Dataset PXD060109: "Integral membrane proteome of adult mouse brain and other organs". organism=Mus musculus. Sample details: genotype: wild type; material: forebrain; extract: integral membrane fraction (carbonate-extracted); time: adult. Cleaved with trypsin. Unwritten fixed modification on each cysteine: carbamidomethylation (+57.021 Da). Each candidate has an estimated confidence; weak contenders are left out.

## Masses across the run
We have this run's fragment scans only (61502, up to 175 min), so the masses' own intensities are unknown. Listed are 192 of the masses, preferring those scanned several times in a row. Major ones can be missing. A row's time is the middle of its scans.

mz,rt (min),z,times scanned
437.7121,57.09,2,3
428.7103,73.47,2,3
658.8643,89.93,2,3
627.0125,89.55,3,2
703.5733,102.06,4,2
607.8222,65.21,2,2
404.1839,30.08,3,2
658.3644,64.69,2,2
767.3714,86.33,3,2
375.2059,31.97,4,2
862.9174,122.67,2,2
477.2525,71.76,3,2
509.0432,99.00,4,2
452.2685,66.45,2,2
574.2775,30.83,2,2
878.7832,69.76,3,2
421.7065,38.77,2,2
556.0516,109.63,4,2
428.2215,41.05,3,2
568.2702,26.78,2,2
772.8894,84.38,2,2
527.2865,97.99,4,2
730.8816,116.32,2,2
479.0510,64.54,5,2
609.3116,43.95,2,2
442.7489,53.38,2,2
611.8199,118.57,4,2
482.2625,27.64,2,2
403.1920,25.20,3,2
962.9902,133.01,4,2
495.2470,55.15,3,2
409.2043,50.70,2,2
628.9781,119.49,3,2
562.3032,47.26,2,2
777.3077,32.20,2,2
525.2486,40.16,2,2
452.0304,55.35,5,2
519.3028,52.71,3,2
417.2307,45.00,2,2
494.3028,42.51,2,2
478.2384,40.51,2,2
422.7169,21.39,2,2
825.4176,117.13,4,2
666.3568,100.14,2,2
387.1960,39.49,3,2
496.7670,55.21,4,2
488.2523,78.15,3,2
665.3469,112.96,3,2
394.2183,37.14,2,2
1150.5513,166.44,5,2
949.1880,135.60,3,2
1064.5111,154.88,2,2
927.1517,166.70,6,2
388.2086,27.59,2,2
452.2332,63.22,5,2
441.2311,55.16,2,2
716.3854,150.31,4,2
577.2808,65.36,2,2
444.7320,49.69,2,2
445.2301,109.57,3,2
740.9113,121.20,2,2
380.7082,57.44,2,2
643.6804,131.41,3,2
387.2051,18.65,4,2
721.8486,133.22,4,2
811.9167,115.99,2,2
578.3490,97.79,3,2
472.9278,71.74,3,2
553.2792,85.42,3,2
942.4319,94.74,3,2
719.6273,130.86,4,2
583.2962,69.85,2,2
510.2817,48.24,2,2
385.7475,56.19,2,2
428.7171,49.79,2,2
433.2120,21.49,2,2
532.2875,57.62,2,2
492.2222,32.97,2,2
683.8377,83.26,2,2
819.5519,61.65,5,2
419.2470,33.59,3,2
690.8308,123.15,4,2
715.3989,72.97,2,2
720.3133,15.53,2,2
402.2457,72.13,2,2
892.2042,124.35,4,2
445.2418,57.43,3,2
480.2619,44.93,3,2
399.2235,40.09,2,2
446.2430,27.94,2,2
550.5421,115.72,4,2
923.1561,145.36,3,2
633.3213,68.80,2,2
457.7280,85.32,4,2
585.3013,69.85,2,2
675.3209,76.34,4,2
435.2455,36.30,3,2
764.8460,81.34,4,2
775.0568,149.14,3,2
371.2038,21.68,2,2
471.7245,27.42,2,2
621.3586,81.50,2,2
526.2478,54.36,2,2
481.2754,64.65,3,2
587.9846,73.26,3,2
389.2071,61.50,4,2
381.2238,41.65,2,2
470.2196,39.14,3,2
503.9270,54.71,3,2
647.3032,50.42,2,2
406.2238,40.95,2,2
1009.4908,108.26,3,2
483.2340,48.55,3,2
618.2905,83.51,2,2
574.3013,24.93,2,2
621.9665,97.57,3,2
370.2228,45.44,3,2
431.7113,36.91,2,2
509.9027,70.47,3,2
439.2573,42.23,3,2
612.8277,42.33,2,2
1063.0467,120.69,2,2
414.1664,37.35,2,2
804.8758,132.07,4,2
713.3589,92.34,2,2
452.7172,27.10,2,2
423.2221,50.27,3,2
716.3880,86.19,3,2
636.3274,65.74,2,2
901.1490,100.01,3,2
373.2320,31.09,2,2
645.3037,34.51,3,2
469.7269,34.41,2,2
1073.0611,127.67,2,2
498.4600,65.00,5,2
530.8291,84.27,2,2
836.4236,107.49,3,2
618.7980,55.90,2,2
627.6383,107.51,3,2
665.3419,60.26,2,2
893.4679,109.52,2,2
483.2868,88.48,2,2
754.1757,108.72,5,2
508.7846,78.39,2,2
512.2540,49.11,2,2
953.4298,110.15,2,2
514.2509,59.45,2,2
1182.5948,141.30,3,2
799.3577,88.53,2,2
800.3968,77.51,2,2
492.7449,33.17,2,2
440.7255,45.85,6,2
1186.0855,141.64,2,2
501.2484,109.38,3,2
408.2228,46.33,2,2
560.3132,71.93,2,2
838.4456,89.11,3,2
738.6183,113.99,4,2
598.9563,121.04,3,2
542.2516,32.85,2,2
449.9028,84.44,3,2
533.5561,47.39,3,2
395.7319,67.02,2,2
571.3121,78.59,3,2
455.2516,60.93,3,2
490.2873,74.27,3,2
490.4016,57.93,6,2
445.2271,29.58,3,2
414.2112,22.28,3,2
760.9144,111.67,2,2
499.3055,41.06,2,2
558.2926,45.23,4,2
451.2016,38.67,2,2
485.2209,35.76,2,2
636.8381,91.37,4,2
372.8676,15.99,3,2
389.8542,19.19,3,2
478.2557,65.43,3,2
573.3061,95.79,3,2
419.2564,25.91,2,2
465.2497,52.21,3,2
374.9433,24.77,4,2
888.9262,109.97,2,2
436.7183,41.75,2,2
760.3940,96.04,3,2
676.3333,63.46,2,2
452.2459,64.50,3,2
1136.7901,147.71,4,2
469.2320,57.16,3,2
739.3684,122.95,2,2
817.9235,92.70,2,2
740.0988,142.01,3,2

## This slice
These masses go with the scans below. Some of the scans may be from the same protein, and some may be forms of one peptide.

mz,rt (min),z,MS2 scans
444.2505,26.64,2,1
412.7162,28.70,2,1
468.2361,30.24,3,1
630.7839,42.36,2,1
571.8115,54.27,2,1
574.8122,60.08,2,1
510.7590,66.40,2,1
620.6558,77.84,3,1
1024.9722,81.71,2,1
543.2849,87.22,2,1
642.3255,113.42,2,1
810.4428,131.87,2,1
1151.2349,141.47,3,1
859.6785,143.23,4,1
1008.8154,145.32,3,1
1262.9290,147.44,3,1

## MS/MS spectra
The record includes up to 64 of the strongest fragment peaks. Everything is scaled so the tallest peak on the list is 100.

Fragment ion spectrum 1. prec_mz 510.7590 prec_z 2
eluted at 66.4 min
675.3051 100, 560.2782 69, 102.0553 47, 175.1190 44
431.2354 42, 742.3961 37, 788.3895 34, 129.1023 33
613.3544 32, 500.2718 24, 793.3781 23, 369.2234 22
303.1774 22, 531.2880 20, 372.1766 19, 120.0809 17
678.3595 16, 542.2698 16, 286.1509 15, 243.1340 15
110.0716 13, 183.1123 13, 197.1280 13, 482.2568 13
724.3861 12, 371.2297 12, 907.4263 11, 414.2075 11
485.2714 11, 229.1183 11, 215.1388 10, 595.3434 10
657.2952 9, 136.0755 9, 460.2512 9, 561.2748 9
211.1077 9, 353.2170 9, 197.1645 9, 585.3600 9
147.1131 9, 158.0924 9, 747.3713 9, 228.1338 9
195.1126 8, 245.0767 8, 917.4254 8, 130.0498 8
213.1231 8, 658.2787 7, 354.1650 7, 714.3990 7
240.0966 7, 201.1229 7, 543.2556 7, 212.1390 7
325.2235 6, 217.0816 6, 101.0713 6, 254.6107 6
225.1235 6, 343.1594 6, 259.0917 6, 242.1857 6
Labelled peaks: 175.1190 y1+ | 793.3781 y7+ | 531.2880 y5+ | 120.0809 immonium F | 678.3595 y6+ | 907.4263 y8+ | 460.2512 y4+ | 211.1077 b2-NH3+ | 158.0924 y1-NH3+ | 228.1338 b2+ | 658.2787 b6-H2O+ | 543.2556 b5-H2O+ | 343.1594 b3+
Potential peptides: {"LNDFAS(+27.99)AVR": 0.85, "another sequence or form": 0.15}
Source protein: Cytochrome c oxidase subunit 5A, mitochondrial (Cox5a, P12787)

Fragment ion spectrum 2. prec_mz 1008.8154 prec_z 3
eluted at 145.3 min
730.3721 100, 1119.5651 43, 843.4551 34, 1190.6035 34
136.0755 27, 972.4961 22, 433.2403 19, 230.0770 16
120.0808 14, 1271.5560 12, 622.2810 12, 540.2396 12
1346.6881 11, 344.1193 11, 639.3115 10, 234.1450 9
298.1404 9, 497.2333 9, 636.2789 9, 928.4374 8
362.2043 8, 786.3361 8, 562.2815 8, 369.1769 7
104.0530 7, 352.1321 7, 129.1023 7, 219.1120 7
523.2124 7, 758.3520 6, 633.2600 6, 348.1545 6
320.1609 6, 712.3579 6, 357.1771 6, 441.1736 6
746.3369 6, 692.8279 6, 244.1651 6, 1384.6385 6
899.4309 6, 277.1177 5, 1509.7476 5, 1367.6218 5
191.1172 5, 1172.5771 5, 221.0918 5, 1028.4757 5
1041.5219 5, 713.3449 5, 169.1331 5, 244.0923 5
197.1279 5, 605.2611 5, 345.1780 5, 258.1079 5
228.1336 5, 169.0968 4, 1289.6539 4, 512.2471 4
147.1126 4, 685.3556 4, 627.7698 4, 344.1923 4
Labelled peaks: 730.3721 y7+ | 1119.5651 y10+ | 843.4551 y8+ | 1190.6035 y11+ | 136.0755 immonium Y | 972.4961 y9+ | 433.2403 y4+ | 230.0770 b2+ | 120.0808 immonium F | 1271.5560 b11+ | 622.2810 b6-NH3+ | 540.2396 b5+ | 1346.6881 y13+ | 344.1193 b3+ | 639.3115 b6+ | 234.1450 y2+ | 298.1404 int(PAE) | 497.2333 int(PAEAQ) | 362.2043 y3+ | 786.3361 b7+ | 562.2815 y5+ | 369.1769 int(PAEA) | 104.0530 immonium M | 352.1321 int(MYG) | 129.1023 y1-H2O+ | 219.1120 int(AF) | 523.2124 b5-NH3+ | 758.3520 a7+ | 348.1545 int(AFE) | 320.1609 int(YGV) | 712.3579 y7-H2O+ | 357.1771 y7-NH3++ | 441.1736 b4+ | 1384.6385 b12+ | 899.4309 b8+ | 277.1177 int(FE) | 1509.7476 y14+ | 1367.6218 b12-NH3+ | 191.1172 int(AF-CO) | 221.0918 int(YG) | 1028.4757 b9+ | 713.3449 y7-NH3+ | 169.1331 int(PV-CO) | 244.0923 int(EN) | 197.1279 int(PV) | 345.1780 y3-NH3+ | 228.1336 int(GVA) | 169.0968 int(PA) | 512.2471 a5+ | 147.1126 y1+ | 685.3556 int(PVVM(+15.99)LE) | 344.1923 y3-H2O+
Potential peptides: {"DNNPVVM(+15.99)LENELMYGVAFELPAEAQSK": 0.99}
Source protein: Pyruvate dehydrogenase E1 component subunit beta, mitochondrial (Pdhb, Q9D051)

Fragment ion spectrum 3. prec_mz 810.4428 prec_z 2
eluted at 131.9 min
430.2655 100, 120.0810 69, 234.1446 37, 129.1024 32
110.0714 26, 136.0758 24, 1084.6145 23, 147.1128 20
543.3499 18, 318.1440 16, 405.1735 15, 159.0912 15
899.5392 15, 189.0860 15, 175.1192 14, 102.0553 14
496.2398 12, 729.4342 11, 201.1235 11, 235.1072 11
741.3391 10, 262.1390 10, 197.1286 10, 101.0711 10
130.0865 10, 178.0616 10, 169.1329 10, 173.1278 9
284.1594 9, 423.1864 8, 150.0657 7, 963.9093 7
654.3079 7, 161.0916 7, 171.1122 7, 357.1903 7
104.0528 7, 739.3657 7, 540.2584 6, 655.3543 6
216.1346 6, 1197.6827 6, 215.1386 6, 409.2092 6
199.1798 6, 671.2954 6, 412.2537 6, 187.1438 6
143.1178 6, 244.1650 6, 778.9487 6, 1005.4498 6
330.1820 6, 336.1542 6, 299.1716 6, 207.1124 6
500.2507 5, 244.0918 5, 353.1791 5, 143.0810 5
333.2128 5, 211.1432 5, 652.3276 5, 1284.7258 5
Labelled peaks: 430.2655 y4+ | 120.0810 immonium F | 234.1446 y2+ | 129.1024 y1-H2O+ | 1084.6145 y10+ | 147.1128 y1+ | 543.3499 y5+ | 318.1440 b3-H2O+ | 405.1735 b4-H2O+ | 159.0912 immonium W | 899.5392 y8+ | 189.0860 b2+ | 729.4342 y6+ | 201.1235 int(SL) | 235.1072 int(FS) | 197.1286 int(PV) | 101.0711 immonium Q | 130.0865 y1-NH3+ | 169.1329 int(PV-CO) | 173.1278 int(SL-CO) | 284.1594 int(PVS) | 423.1864 b4+ | 161.0916 a2+ | 171.1122 int(LG) | 357.1903 int(GLW) | 216.1346 y2-H2O+ | 412.2537 y4-H2O+ | 143.1178 int(LG-CO) | 336.1542 b3+ | 299.1716 int(LGQ) | 207.1124 int(FS-CO) | 333.2128 y3+ | 211.1432 int(LP) | 1284.7258 y12+
Potential peptides: {"STFSLGQGLWLPVSK": 0.99}
Source protein: Astrotactin-2 (Astn2, Q80Z10)

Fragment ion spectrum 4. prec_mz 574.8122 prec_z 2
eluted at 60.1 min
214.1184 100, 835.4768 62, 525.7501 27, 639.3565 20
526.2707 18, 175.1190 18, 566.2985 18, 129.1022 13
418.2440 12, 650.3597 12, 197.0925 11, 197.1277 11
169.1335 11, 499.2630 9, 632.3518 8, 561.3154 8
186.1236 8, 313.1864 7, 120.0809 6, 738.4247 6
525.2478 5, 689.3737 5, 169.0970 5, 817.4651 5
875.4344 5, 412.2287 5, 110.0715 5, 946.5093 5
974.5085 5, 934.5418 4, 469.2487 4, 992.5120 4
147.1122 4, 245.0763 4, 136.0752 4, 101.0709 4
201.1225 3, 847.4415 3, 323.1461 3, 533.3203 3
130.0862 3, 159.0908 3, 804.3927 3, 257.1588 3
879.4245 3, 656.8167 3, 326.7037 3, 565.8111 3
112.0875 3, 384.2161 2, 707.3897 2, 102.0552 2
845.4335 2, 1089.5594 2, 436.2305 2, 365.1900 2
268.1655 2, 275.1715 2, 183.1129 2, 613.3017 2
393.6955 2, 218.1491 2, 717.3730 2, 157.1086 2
Labelled peaks: 175.1190 y1+ | 566.2985 precursor-NH3++ | 650.3597 y6+ | 499.2630 b4+ | 632.3518 y6-H2O+ | 120.0809 immonium F | 689.3737 a6+ | 875.4344 b8+ | 946.5093 a9+ | 974.5085 b9+ | 992.5120 y9+ | 847.4415 a8+ | 804.3927 b7+ | 257.1588 y2-NH3+ | 879.4245 y8+ | 565.8111 precursor-H2O++ | 112.0875 immonium R-NH3 | 393.6955 b7-H2O++ | 717.3730 b6+ | 157.1086 y1-H2O+
Potential peptides: {"RLNDFASAVR": 0.99}
Source protein: Cytochrome c oxidase subunit 5A, mitochondrial (Cox5a, P12787)
Likely also present: VNVPVIGGHAGK (2+, m/z 574.33): 147.1122 y1+ | 214.1184 b2+ | 275.1715 y3+ | 313.1864 b3+ | 412.2287 y4+ | 469.2487 y5+ | 526.2707 y6+ | 639.3565 y7+ | 738.4247 y8+ | 835.4768 y9+ | 934.5418 y10+

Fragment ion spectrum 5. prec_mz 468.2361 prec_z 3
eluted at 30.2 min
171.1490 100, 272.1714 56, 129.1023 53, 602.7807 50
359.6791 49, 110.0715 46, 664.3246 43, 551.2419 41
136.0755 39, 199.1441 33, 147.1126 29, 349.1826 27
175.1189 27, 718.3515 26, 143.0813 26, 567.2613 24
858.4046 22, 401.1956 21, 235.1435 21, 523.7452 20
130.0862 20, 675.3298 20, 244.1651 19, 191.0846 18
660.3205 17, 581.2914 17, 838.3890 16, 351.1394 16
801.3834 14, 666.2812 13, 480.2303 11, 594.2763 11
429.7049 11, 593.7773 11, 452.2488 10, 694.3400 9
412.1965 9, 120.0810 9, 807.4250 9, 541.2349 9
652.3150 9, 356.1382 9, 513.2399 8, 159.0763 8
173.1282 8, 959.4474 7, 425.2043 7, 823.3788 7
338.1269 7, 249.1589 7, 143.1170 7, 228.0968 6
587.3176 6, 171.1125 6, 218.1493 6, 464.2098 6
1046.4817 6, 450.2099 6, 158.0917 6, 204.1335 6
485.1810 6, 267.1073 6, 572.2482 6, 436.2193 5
Labelled peaks: 171.1490 a2+ | 602.7807 y12++ | 110.0715 immonium H | 664.3246 y6+ | 551.2419 y5+ | 199.1441 b2+ | 349.1826 y3+ | 175.1189 y1+ | 567.2613 y11++ | 858.4046 y8+ | 401.1956 y7++ | 523.7452 y10++ | 801.3834 y7+ | 480.2303 y9++ | 594.2763 y12-H2O++ M+1 | 429.7049 y8++ | 593.7773 y12-H2O++ | 652.3150 y13++ | 159.0763 int(AS) | 959.4474 y9+ | 143.1170 int(VA-CO) | 171.1125 int(VA) | 464.2098 y4+ | 1046.4817 y10+ | 158.0917 y1-NH3+
Potential peptides: {"VVASSTGHLSDSSR": 0.99}
Source protein: Serine/threonine-protein kinase WNK2 (Wnk2, Q3UH66)

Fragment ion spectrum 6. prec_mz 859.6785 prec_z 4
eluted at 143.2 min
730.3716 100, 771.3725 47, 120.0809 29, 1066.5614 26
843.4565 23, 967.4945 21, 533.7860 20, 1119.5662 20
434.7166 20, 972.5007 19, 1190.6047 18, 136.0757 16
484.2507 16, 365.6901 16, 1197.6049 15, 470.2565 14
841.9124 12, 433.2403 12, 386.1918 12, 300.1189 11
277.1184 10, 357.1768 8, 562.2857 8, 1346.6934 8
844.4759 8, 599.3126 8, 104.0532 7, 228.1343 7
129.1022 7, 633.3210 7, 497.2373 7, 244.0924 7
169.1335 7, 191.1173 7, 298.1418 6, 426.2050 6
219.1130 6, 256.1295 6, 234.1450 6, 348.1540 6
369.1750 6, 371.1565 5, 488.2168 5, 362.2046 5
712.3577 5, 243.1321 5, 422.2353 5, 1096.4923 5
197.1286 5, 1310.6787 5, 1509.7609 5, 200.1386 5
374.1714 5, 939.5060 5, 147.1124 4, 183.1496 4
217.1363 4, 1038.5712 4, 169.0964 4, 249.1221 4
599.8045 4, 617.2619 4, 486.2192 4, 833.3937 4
Relative to scan 2, the neutral mass is about 411.26 Da heavier. Recurring here: that scan's y5+, y7+, y8+, y9+, y10+, y11+, y13+ and y14+. Shifted by that mass: that scan's b7+ to 1197.6049 (b11+ here), b8+ to 1310.6787 (b12+ here).
Labelled peaks: 730.3716 y7+ | 771.3725 b7+ | 120.0809 immonium F | 1066.5614 b10+ | 843.4565 y8+ | 967.4945 b9+ | 533.7860 b10++ | 1119.5662 y10+ | 434.7166 b8++ | 972.5007 y9+ | 1190.6047 y11+ | 136.0757 immonium Y | 484.2507 b9++ | 365.6901 y7++ | 1197.6049 b11+ | 841.9124 b15++ | 433.2403 y4+ | 386.1918 b7++ | 277.1184 int(FE) | 357.1768 y7-NH3++ | 562.2857 y5+ | 1346.6934 y13+ | 104.0532 immonium M | 228.1343 int(GVA) | 129.1022 y1-H2O+ | 633.3210 y6+ | 497.2373 int(PAEAQ) | 244.0924 int(EN) | 169.1335 int(PV-CO) | 191.1173 int(AF-CO) | 298.1418 int(PAE) | 426.2050 b8-NH3++ | 219.1130 int(AF) | 234.1450 y2+ | 348.1540 int(AFE) | 369.1750 int(PAEA) | 488.2168 int(MLEN) | 362.2046 y3+ | 712.3577 y7-H2O+ | 243.1321 int(LE) | 422.2353 y8++ | 197.1286 int(PV) | 1310.6787 b12+ | 1509.7609 y14+ | 374.1714 int(MLE) | 939.5060 a9+ | 147.1124 y1+ | 1038.5712 a10+ | 169.0964 int(PA) | 249.1221 int(FE-CO) | 486.2192 int(LENE) | 833.3937 b15-NH3++
Potential peptides: {"SAIRDNNPVVMLENELMYGVAFELPAEAQSK": 0.99}
Source protein: Pyruvate dehydrogenase E1 component subunit beta, mitochondrial (Pdhb, Q9D051)

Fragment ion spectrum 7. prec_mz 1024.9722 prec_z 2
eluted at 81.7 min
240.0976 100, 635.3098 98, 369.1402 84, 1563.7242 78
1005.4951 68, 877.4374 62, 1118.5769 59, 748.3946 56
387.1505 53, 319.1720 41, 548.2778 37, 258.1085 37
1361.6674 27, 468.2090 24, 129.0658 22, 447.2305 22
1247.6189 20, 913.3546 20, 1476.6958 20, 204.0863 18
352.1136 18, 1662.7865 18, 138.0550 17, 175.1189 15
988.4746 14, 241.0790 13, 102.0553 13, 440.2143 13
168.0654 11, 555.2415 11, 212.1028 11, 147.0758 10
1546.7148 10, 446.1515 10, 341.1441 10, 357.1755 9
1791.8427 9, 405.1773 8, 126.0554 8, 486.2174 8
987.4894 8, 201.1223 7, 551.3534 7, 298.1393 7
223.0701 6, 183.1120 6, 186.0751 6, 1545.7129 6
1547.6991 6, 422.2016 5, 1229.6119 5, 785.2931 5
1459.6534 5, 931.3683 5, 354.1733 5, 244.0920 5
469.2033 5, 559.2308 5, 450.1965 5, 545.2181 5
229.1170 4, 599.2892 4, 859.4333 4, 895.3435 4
Labelled peaks: no assignments
Potential peptides: not identified

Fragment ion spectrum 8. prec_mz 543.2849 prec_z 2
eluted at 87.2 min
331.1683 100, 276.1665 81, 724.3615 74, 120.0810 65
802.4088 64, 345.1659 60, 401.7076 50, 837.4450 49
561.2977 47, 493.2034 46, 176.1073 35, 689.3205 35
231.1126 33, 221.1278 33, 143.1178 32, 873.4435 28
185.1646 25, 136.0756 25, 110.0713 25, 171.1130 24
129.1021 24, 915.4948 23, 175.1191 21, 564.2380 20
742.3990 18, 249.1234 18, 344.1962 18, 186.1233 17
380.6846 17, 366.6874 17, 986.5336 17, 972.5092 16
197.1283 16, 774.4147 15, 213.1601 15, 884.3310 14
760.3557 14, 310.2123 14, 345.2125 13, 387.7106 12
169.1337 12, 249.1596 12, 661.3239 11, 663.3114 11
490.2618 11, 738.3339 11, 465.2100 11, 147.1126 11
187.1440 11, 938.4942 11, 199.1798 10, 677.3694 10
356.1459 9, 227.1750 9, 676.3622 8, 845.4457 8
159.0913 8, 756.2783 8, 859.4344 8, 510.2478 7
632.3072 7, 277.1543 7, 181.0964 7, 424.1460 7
Labelled peaks: 276.1665 y2+ | 724.3615 y6+ | 120.0810 immonium F | 837.4450 y7+ | 561.2977 y5+ | 231.1126 b2-H2O+ | 221.1278 a2+ | 136.0756 immonium Y | 175.1191 y1+ | 249.1234 b2+ | 344.1962 b3-H2O+ | 490.2618 y4+ | 938.4942 y8+ | 677.3694 b6-H2O+
Potential peptides: {"FTLYAVDTR": 0.99}
Source protein: Astrotactin-2 (Astn2, Q80Z10)

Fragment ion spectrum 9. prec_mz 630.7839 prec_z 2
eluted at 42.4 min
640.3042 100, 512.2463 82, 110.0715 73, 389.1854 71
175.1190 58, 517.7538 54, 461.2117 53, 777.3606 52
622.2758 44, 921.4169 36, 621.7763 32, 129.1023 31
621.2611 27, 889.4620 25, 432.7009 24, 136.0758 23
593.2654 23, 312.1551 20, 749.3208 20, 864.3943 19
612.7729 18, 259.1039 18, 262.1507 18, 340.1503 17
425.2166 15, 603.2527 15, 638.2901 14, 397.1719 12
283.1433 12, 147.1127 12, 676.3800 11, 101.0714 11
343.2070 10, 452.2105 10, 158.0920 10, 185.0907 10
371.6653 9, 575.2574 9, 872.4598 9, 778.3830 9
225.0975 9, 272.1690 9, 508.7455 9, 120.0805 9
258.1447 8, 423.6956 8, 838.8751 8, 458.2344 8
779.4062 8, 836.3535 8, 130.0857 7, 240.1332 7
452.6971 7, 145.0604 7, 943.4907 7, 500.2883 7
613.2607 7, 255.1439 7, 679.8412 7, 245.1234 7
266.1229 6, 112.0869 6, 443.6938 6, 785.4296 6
Labelled peaks: 640.3042 y5+ | 512.2463 y4+ | 110.0715 immonium H | 389.1854 y6++ | 175.1190 y1+ | 517.7538 y9++ | 461.2117 y8++ | 777.3606 y6+ | 622.2758 precursor-NH3++ | 921.4169 y8+ | 621.7763 precursor-H2O++ | 621.2611 b6+ | 432.7009 y7++ | 136.0758 immonium Y | 593.2654 a6+ | 312.1551 a3+ | 749.3208 b7+ | 864.3943 y7+ | 262.1507 y2+ | 340.1503 b3+ | 425.2166 y3+ | 603.2527 b6-H2O+ | 397.1719 b4+ | 101.0714 immonium Q | 452.2105 y8-H2O++ | 158.0920 y1-NH3+ | 225.0975 int(SH) | 508.7455 y9-H2O++ | 258.1447 int(IGS) | 423.6956 y7-H2O++ | 836.3535 b8+ | 240.1332 int(IGS-H2O) | 452.6971 y8-NH3++ | 145.0604 int(GS) | 245.1234 y2-NH3+ | 266.1229 int(HQ) | 112.0869 immonium R-NH3
Potential peptides: {"(-17.03)-QDIGSHQSYSR": 0.99}
Source protein: Hematopoietic progenitor cell antigen CD34 (Cd34, Q64314)

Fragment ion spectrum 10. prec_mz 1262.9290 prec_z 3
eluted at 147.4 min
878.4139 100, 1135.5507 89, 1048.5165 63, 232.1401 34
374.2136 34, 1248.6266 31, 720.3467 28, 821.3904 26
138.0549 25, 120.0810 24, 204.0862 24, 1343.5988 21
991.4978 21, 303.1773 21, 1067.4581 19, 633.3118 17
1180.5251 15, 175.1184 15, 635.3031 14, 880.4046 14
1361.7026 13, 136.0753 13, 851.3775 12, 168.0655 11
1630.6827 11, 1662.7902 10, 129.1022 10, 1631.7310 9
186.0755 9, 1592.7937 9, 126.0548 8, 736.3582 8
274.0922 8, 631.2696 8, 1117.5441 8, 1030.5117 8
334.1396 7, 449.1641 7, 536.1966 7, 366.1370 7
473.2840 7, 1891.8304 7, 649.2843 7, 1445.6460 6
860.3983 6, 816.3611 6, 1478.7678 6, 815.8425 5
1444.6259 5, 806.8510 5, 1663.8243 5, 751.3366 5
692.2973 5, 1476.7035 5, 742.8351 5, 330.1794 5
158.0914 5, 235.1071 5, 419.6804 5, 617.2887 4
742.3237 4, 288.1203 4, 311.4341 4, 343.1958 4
Labelled peaks: 878.4139 y9+ | 1135.5507 y12+ | 1048.5165 y11+ | 232.1401 y2+ | 374.2136 y4+ | 1248.6266 y13+ | 720.3467 y7+ | 821.3904 y8+ | 120.0810 immonium F | 1343.5988 b11+ | 991.4978 y10+ | 303.1773 y3+ | 1067.4581 b9+ | 633.3118 y6+ | 1180.5251 b10+ | 175.1184 y1+ | 635.3031 b5+ | 136.0753 immonium Y | 851.3775 b7+ | 1117.5441 y12-H2O+ | 1030.5117 y11-H2O+ | 334.1396 int(GEF) | 449.1641 int(FADD) | 473.2840 y5+ | 860.3983 y9-H2O+ | 806.8510 b14-H2O++ | 751.3366 b13++ | 158.0914 y1-NH3+ | 235.1071 int(SF) | 617.2887 b5-H2O+ | 742.3237 b13-H2O++ | 288.1203 int(TGE) | 343.1958 b3+
Potential peptides: {"KVDEYTDTDLYTGEFLSFADDLLSGLGTSCVAAGR": 0.99}
Source protein: Astrotactin-2 (Astn2, Q80Z10)

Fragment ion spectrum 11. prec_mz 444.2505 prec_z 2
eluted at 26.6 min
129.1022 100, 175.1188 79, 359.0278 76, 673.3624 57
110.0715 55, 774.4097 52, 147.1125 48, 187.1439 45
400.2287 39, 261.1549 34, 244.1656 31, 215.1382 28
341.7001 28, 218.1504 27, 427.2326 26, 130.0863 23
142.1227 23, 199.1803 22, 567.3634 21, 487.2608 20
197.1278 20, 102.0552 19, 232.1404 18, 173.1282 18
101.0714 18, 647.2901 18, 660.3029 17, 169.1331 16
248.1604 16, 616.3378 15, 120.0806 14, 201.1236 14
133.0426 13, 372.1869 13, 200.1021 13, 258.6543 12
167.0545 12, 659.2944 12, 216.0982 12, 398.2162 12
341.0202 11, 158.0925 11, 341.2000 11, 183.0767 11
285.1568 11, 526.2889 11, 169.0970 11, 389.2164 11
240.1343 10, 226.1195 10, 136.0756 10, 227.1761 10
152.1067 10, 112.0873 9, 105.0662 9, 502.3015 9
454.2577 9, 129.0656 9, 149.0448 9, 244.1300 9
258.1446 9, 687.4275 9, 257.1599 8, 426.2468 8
Labelled peaks: 129.1022 y1-H2O+ | 673.3624 y6+ | 774.4097 y7+ | 147.1125 y1+ | 187.1439 a2+ | 261.1549 y2+ | 244.1656 a3+ | 215.1382 b2+ | 130.0863 y1-NH3+ | 197.1278 b2-H2O+ | 101.0714 immonium Q | 616.3378 y5+ | 372.1869 y3-NH3+ | 285.1568 int(GNL) | 389.2164 y3+ | 502.3015 y4+ | 244.1300 y2-NH3+
Potential peptides: {"LTGNLQNK": 0.99}
Source protein: Metadherin (Mtdh, F6QHD1)

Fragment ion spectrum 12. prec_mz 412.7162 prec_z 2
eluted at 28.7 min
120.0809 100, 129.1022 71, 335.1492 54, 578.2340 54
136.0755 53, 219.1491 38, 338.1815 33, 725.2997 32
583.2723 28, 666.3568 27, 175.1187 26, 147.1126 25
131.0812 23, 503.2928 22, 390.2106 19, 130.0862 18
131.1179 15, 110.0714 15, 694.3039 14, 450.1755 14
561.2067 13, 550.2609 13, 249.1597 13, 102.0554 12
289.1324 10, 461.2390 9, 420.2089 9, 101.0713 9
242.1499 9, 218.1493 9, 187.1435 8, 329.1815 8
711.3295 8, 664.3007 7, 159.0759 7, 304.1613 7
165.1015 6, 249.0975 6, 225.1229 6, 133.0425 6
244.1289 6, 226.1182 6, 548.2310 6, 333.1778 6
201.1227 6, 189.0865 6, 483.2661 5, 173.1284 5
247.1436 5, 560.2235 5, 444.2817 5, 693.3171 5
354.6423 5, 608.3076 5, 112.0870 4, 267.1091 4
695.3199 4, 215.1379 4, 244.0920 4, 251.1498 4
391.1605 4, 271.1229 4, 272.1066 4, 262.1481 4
Labelled peaks: 136.0755 immonium Y | 666.3568 y5+ | 175.1187 y1+ | 131.0812 a2+ | 503.2928 y4+ | 390.2106 y3+ | 101.0713 immonium Q | 159.0759 b2+ | 112.0870 immonium R-NH3 | 262.1481 y2+
Potential peptides: {"SAYIQSR": 0.55, "SAYSQIR": 0.40}
Source protein: Astrotactin-2 (Astn2, Q80Z10), if the peptide is right

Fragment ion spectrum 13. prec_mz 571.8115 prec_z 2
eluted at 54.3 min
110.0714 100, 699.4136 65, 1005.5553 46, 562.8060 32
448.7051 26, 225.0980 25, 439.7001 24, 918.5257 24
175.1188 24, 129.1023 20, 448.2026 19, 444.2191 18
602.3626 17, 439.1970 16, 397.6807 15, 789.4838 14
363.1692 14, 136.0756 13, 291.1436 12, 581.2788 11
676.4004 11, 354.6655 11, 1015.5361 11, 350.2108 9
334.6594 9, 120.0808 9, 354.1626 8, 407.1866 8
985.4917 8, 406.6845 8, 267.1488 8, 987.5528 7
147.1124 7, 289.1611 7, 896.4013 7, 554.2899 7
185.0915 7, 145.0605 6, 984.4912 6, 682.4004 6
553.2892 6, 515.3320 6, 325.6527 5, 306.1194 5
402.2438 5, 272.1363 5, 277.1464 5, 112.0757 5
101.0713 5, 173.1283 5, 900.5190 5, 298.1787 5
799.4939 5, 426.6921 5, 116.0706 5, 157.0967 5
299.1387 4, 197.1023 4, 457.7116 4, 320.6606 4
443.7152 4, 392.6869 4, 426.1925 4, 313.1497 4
Labelled peaks: 110.0714 immonium H | 1005.5553 y9+ | 562.8060 precursor-H2O++ | 225.0980 b2+ | 918.5257 y8+ | 175.1188 y1+ | 789.4838 y7+ | 676.4004 y6+ | 987.5528 y9-H2O+ | 900.5190 y8-H2O+ | 197.1023 a2+
Potential peptides: {"HSELSTVTLR": 0.99}
Source protein: Astrotactin-2 (Astn2, Q80Z10)

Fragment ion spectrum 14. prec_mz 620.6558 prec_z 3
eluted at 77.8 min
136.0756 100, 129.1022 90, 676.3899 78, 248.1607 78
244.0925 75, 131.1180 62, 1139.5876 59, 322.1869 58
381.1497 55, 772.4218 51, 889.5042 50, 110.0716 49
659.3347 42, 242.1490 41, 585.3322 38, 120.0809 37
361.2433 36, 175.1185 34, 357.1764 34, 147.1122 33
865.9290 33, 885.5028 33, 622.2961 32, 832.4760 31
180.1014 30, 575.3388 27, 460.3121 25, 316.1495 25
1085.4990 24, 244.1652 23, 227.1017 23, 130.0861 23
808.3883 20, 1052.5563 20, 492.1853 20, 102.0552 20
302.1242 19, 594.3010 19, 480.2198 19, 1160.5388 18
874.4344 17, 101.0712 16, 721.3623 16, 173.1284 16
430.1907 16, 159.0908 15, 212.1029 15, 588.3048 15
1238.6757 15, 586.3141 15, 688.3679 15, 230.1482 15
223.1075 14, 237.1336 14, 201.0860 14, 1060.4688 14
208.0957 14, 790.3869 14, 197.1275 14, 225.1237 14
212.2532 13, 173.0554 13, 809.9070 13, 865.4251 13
Labelled peaks: 136.0756 immonium Y | 129.1022 y1-H2O+ | 676.3899 y6+ | 248.1607 y2+ | 1139.5876 y11+ | 381.1497 int(DQH) | 889.5042 y9+ | 110.0716 immonium H | 242.1490 b2+ | 361.2433 y3+ | 357.1764 b3+ | 147.1122 y1+ | 622.2961 b5+ | 832.4760 y8+ | 575.3388 y5+ | 460.3121 y4+ | 316.1495 int(VTD) | 1085.4990 b10+ | 130.0861 y1-NH3+ | 808.3883 b7+ | 1052.5563 y10+ | 594.3010 a5+ | 480.2198 int(DQHV) | 101.0712 immonium Q | 721.3623 b6+ | 1238.6757 y12+ | 688.3679 y13++ | 230.1482 y2-H2O+ | 237.1336 int(HV) | 790.3869 b7-H2O+ | 225.1237 b2-NH3+ | 809.9070 y15++ | 865.4251 y16-NH3++
Potential peptides: {"LQDQHVSYGGVTDVITK": 0.99}
Source protein: Solute carrier family 25 member 32 (Slc25a32, Q8BMG8)
Likely also present: DGALLIAGSEAPK (2+, m/z 621.34): 173.0554 b2+ | 244.0925 b3+ | 244.1652 y2+ | 659.3347 y7+ | 772.4218 y8+ | 885.5028 y9+

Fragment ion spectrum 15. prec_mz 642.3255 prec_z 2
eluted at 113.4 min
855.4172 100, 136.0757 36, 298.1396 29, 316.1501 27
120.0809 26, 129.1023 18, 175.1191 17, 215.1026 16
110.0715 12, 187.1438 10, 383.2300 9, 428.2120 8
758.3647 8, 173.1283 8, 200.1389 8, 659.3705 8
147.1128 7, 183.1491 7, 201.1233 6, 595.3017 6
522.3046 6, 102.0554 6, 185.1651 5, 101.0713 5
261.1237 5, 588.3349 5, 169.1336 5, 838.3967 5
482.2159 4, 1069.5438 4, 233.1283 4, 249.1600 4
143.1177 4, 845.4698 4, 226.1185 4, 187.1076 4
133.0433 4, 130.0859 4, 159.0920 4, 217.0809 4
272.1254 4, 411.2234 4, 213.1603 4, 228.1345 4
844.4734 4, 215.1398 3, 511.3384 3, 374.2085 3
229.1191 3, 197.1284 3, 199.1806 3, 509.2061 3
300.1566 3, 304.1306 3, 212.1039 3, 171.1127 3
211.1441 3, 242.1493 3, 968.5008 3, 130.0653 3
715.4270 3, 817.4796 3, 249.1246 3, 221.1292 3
Labelled peaks: 855.4172 y6+ | 136.0757 immonium Y | 298.1396 b3-H2O+ | 316.1501 b3+ | 120.0809 immonium F | 175.1191 y1+ | 215.1026 b2+ | 187.1438 int(TI-CO) | 428.2120 y6++ | 758.3647 y5+ | 183.1491 int(IP-CO) | 595.3017 y4+ | 261.1237 int(PY) | 838.3967 y6-NH3+ | 482.2159 y3+ | 1069.5438 y8+ | 233.1283 int(PY-CO) | 187.1076 a2+ | 133.0433 immonium C(cam) | 217.0809 int(DT) | 411.2234 b4-H2O+ | 215.1398 int(TI) | 374.2085 int(IPY) | 197.1284 int(TI-H2O) | 211.1441 int(IP) | 968.5008 y7+
Potential peptides: {"VDTIPYLFCR": 0.99}
Source protein: Astrotactin-2 (Astn2, Q80Z10)

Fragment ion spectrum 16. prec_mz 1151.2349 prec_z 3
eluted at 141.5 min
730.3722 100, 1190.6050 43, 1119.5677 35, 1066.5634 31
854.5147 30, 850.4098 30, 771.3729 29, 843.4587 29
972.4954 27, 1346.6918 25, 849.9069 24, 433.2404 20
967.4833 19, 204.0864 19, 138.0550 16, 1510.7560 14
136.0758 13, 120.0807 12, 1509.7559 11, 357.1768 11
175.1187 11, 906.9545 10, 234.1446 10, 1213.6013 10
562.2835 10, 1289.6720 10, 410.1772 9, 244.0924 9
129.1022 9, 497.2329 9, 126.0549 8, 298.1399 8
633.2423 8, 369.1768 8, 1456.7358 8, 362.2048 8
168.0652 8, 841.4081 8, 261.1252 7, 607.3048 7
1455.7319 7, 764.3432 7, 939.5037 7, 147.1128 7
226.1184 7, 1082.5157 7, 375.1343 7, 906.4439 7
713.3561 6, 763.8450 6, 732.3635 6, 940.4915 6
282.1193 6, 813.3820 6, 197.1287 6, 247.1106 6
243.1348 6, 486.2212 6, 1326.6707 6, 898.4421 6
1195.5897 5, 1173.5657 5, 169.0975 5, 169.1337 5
Relative to scan 6, this peptide measures about 16.00 Da heavier. Shared peaks include that scan's y5+, y7+, y8+, y9+, y10+, y11+, y13+ and y14+. Moved by the same mass, divided by the ion's charge: scan 6's b11+ to 1213.6013, b12+ to 1326.6707, b15++ to 849.9069.
Labelled peaks: 730.3722 y7+ | 1190.6050 y11+ | 1119.5677 y10+ | 1066.5634 b10+ | 850.4098 b8-H2O+ | 771.3729 b7+ | 843.4587 y8+ | 972.4954 y9+ | 1346.6918 y13+ | 849.9069 b15++ | 433.2404 y4+ | 1510.7560 y14+ M+1 | 136.0758 immonium Y | 120.0807 immonium F | 1509.7559 y14+ | 357.1768 y7-NH3++ | 234.1446 y2+ | 1213.6013 b11+ | 562.2835 y5+ | 1289.6720 y12+ | 244.0924 int(EN) | 129.1022 y1-H2O+ | 497.2329 int(PAEAQ) | 298.1399 int(PAE) | 369.1768 int(PAEA) | 1456.7358 b13+ M+1 | 362.2048 y3+ | 261.1252 int(M(+15.99)L) | 607.3048 b11++ | 1455.7319 b13+ | 147.1128 y1+ | 906.4439 b16++ | 197.1287 int(PV) | 247.1106 int(VM(+15.99)) | 243.1348 int(LE) | 486.2212 int(LENE) | 1326.6707 b12+ | 1195.5897 b11-H2O+ | 1173.5657 y11-NH3+ | 169.0975 int(PA) | 169.1337 int(PV-CO)
Potential peptides: {"SAIRDNNPVVM(+15.99)LENELMYGVAFELPAEAQSK": 0.99}
Source protein: Pyruvate dehydrogenase E1 component subunit beta, mitochondrial (Pdhb, Q9D051)

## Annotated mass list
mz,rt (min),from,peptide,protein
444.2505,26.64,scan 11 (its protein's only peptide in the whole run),LTGNLQNK,Mtdh (rests on one peptide)
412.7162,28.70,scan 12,SAYIQSR (uncertain),"Astn2, if the peptide is right"
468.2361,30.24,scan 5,VVASSTGHLSDSSR,Wnk2
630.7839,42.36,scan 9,(-17.03)-QDIGSHQSYSR,Cd34
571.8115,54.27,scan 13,HSELSTVTLR,Astn2
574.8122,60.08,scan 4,RLNDFASAVR,Cox5a
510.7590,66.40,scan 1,LNDFAS(+27.99)AVR,Cox5a
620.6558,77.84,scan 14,LQDQHVSYGGVTDVITK,Slc25a32
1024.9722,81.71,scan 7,unknown,-
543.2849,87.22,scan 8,FTLYAVDTR,Astn2
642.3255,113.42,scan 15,VDTIPYLFCR,Astn2
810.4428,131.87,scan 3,STFSLGQGLWLPVSK,Astn2
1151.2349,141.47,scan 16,SAIRDNNPVVM(+15.99)LENELMYGVAFELPAEAQSK,Pdhb
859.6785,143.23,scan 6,SAIRDNNPVVMLENELMYGVAFELPAEAQSK,Pdhb
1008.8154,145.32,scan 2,DNNPVVM(+15.99)LENELMYGVAFELPAEAQSK,Pdhb
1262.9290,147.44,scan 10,KVDEYTDTDLYTGEFLSFADDLLSGLGTSCVAAGR,Astn2

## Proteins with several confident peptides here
- Scans 1 and 4: 2 peptides of Cytochrome c oxidase subunit 5A, mitochondrial (Cox5a, P12787). These scans cover residues 94-103 of its 146 residues.
- Scans 2, 6 and 16: 2 peptides of Pyruvate dehydrogenase E1 component subunit beta, mitochondrial (Pdhb, Q9D051). These scans cover residues 189-219 of its 359 residues.
- Scans 3, 8, 10, 13 and 15: 5 peptides of Astrotactin-2 (Astn2, Q80Z10). These scans cover residues 598-612, 1120-1154, 1180-1188, 1191-1200 and 1303-1312 of its 1352 residues. Scan 12 may belong here too.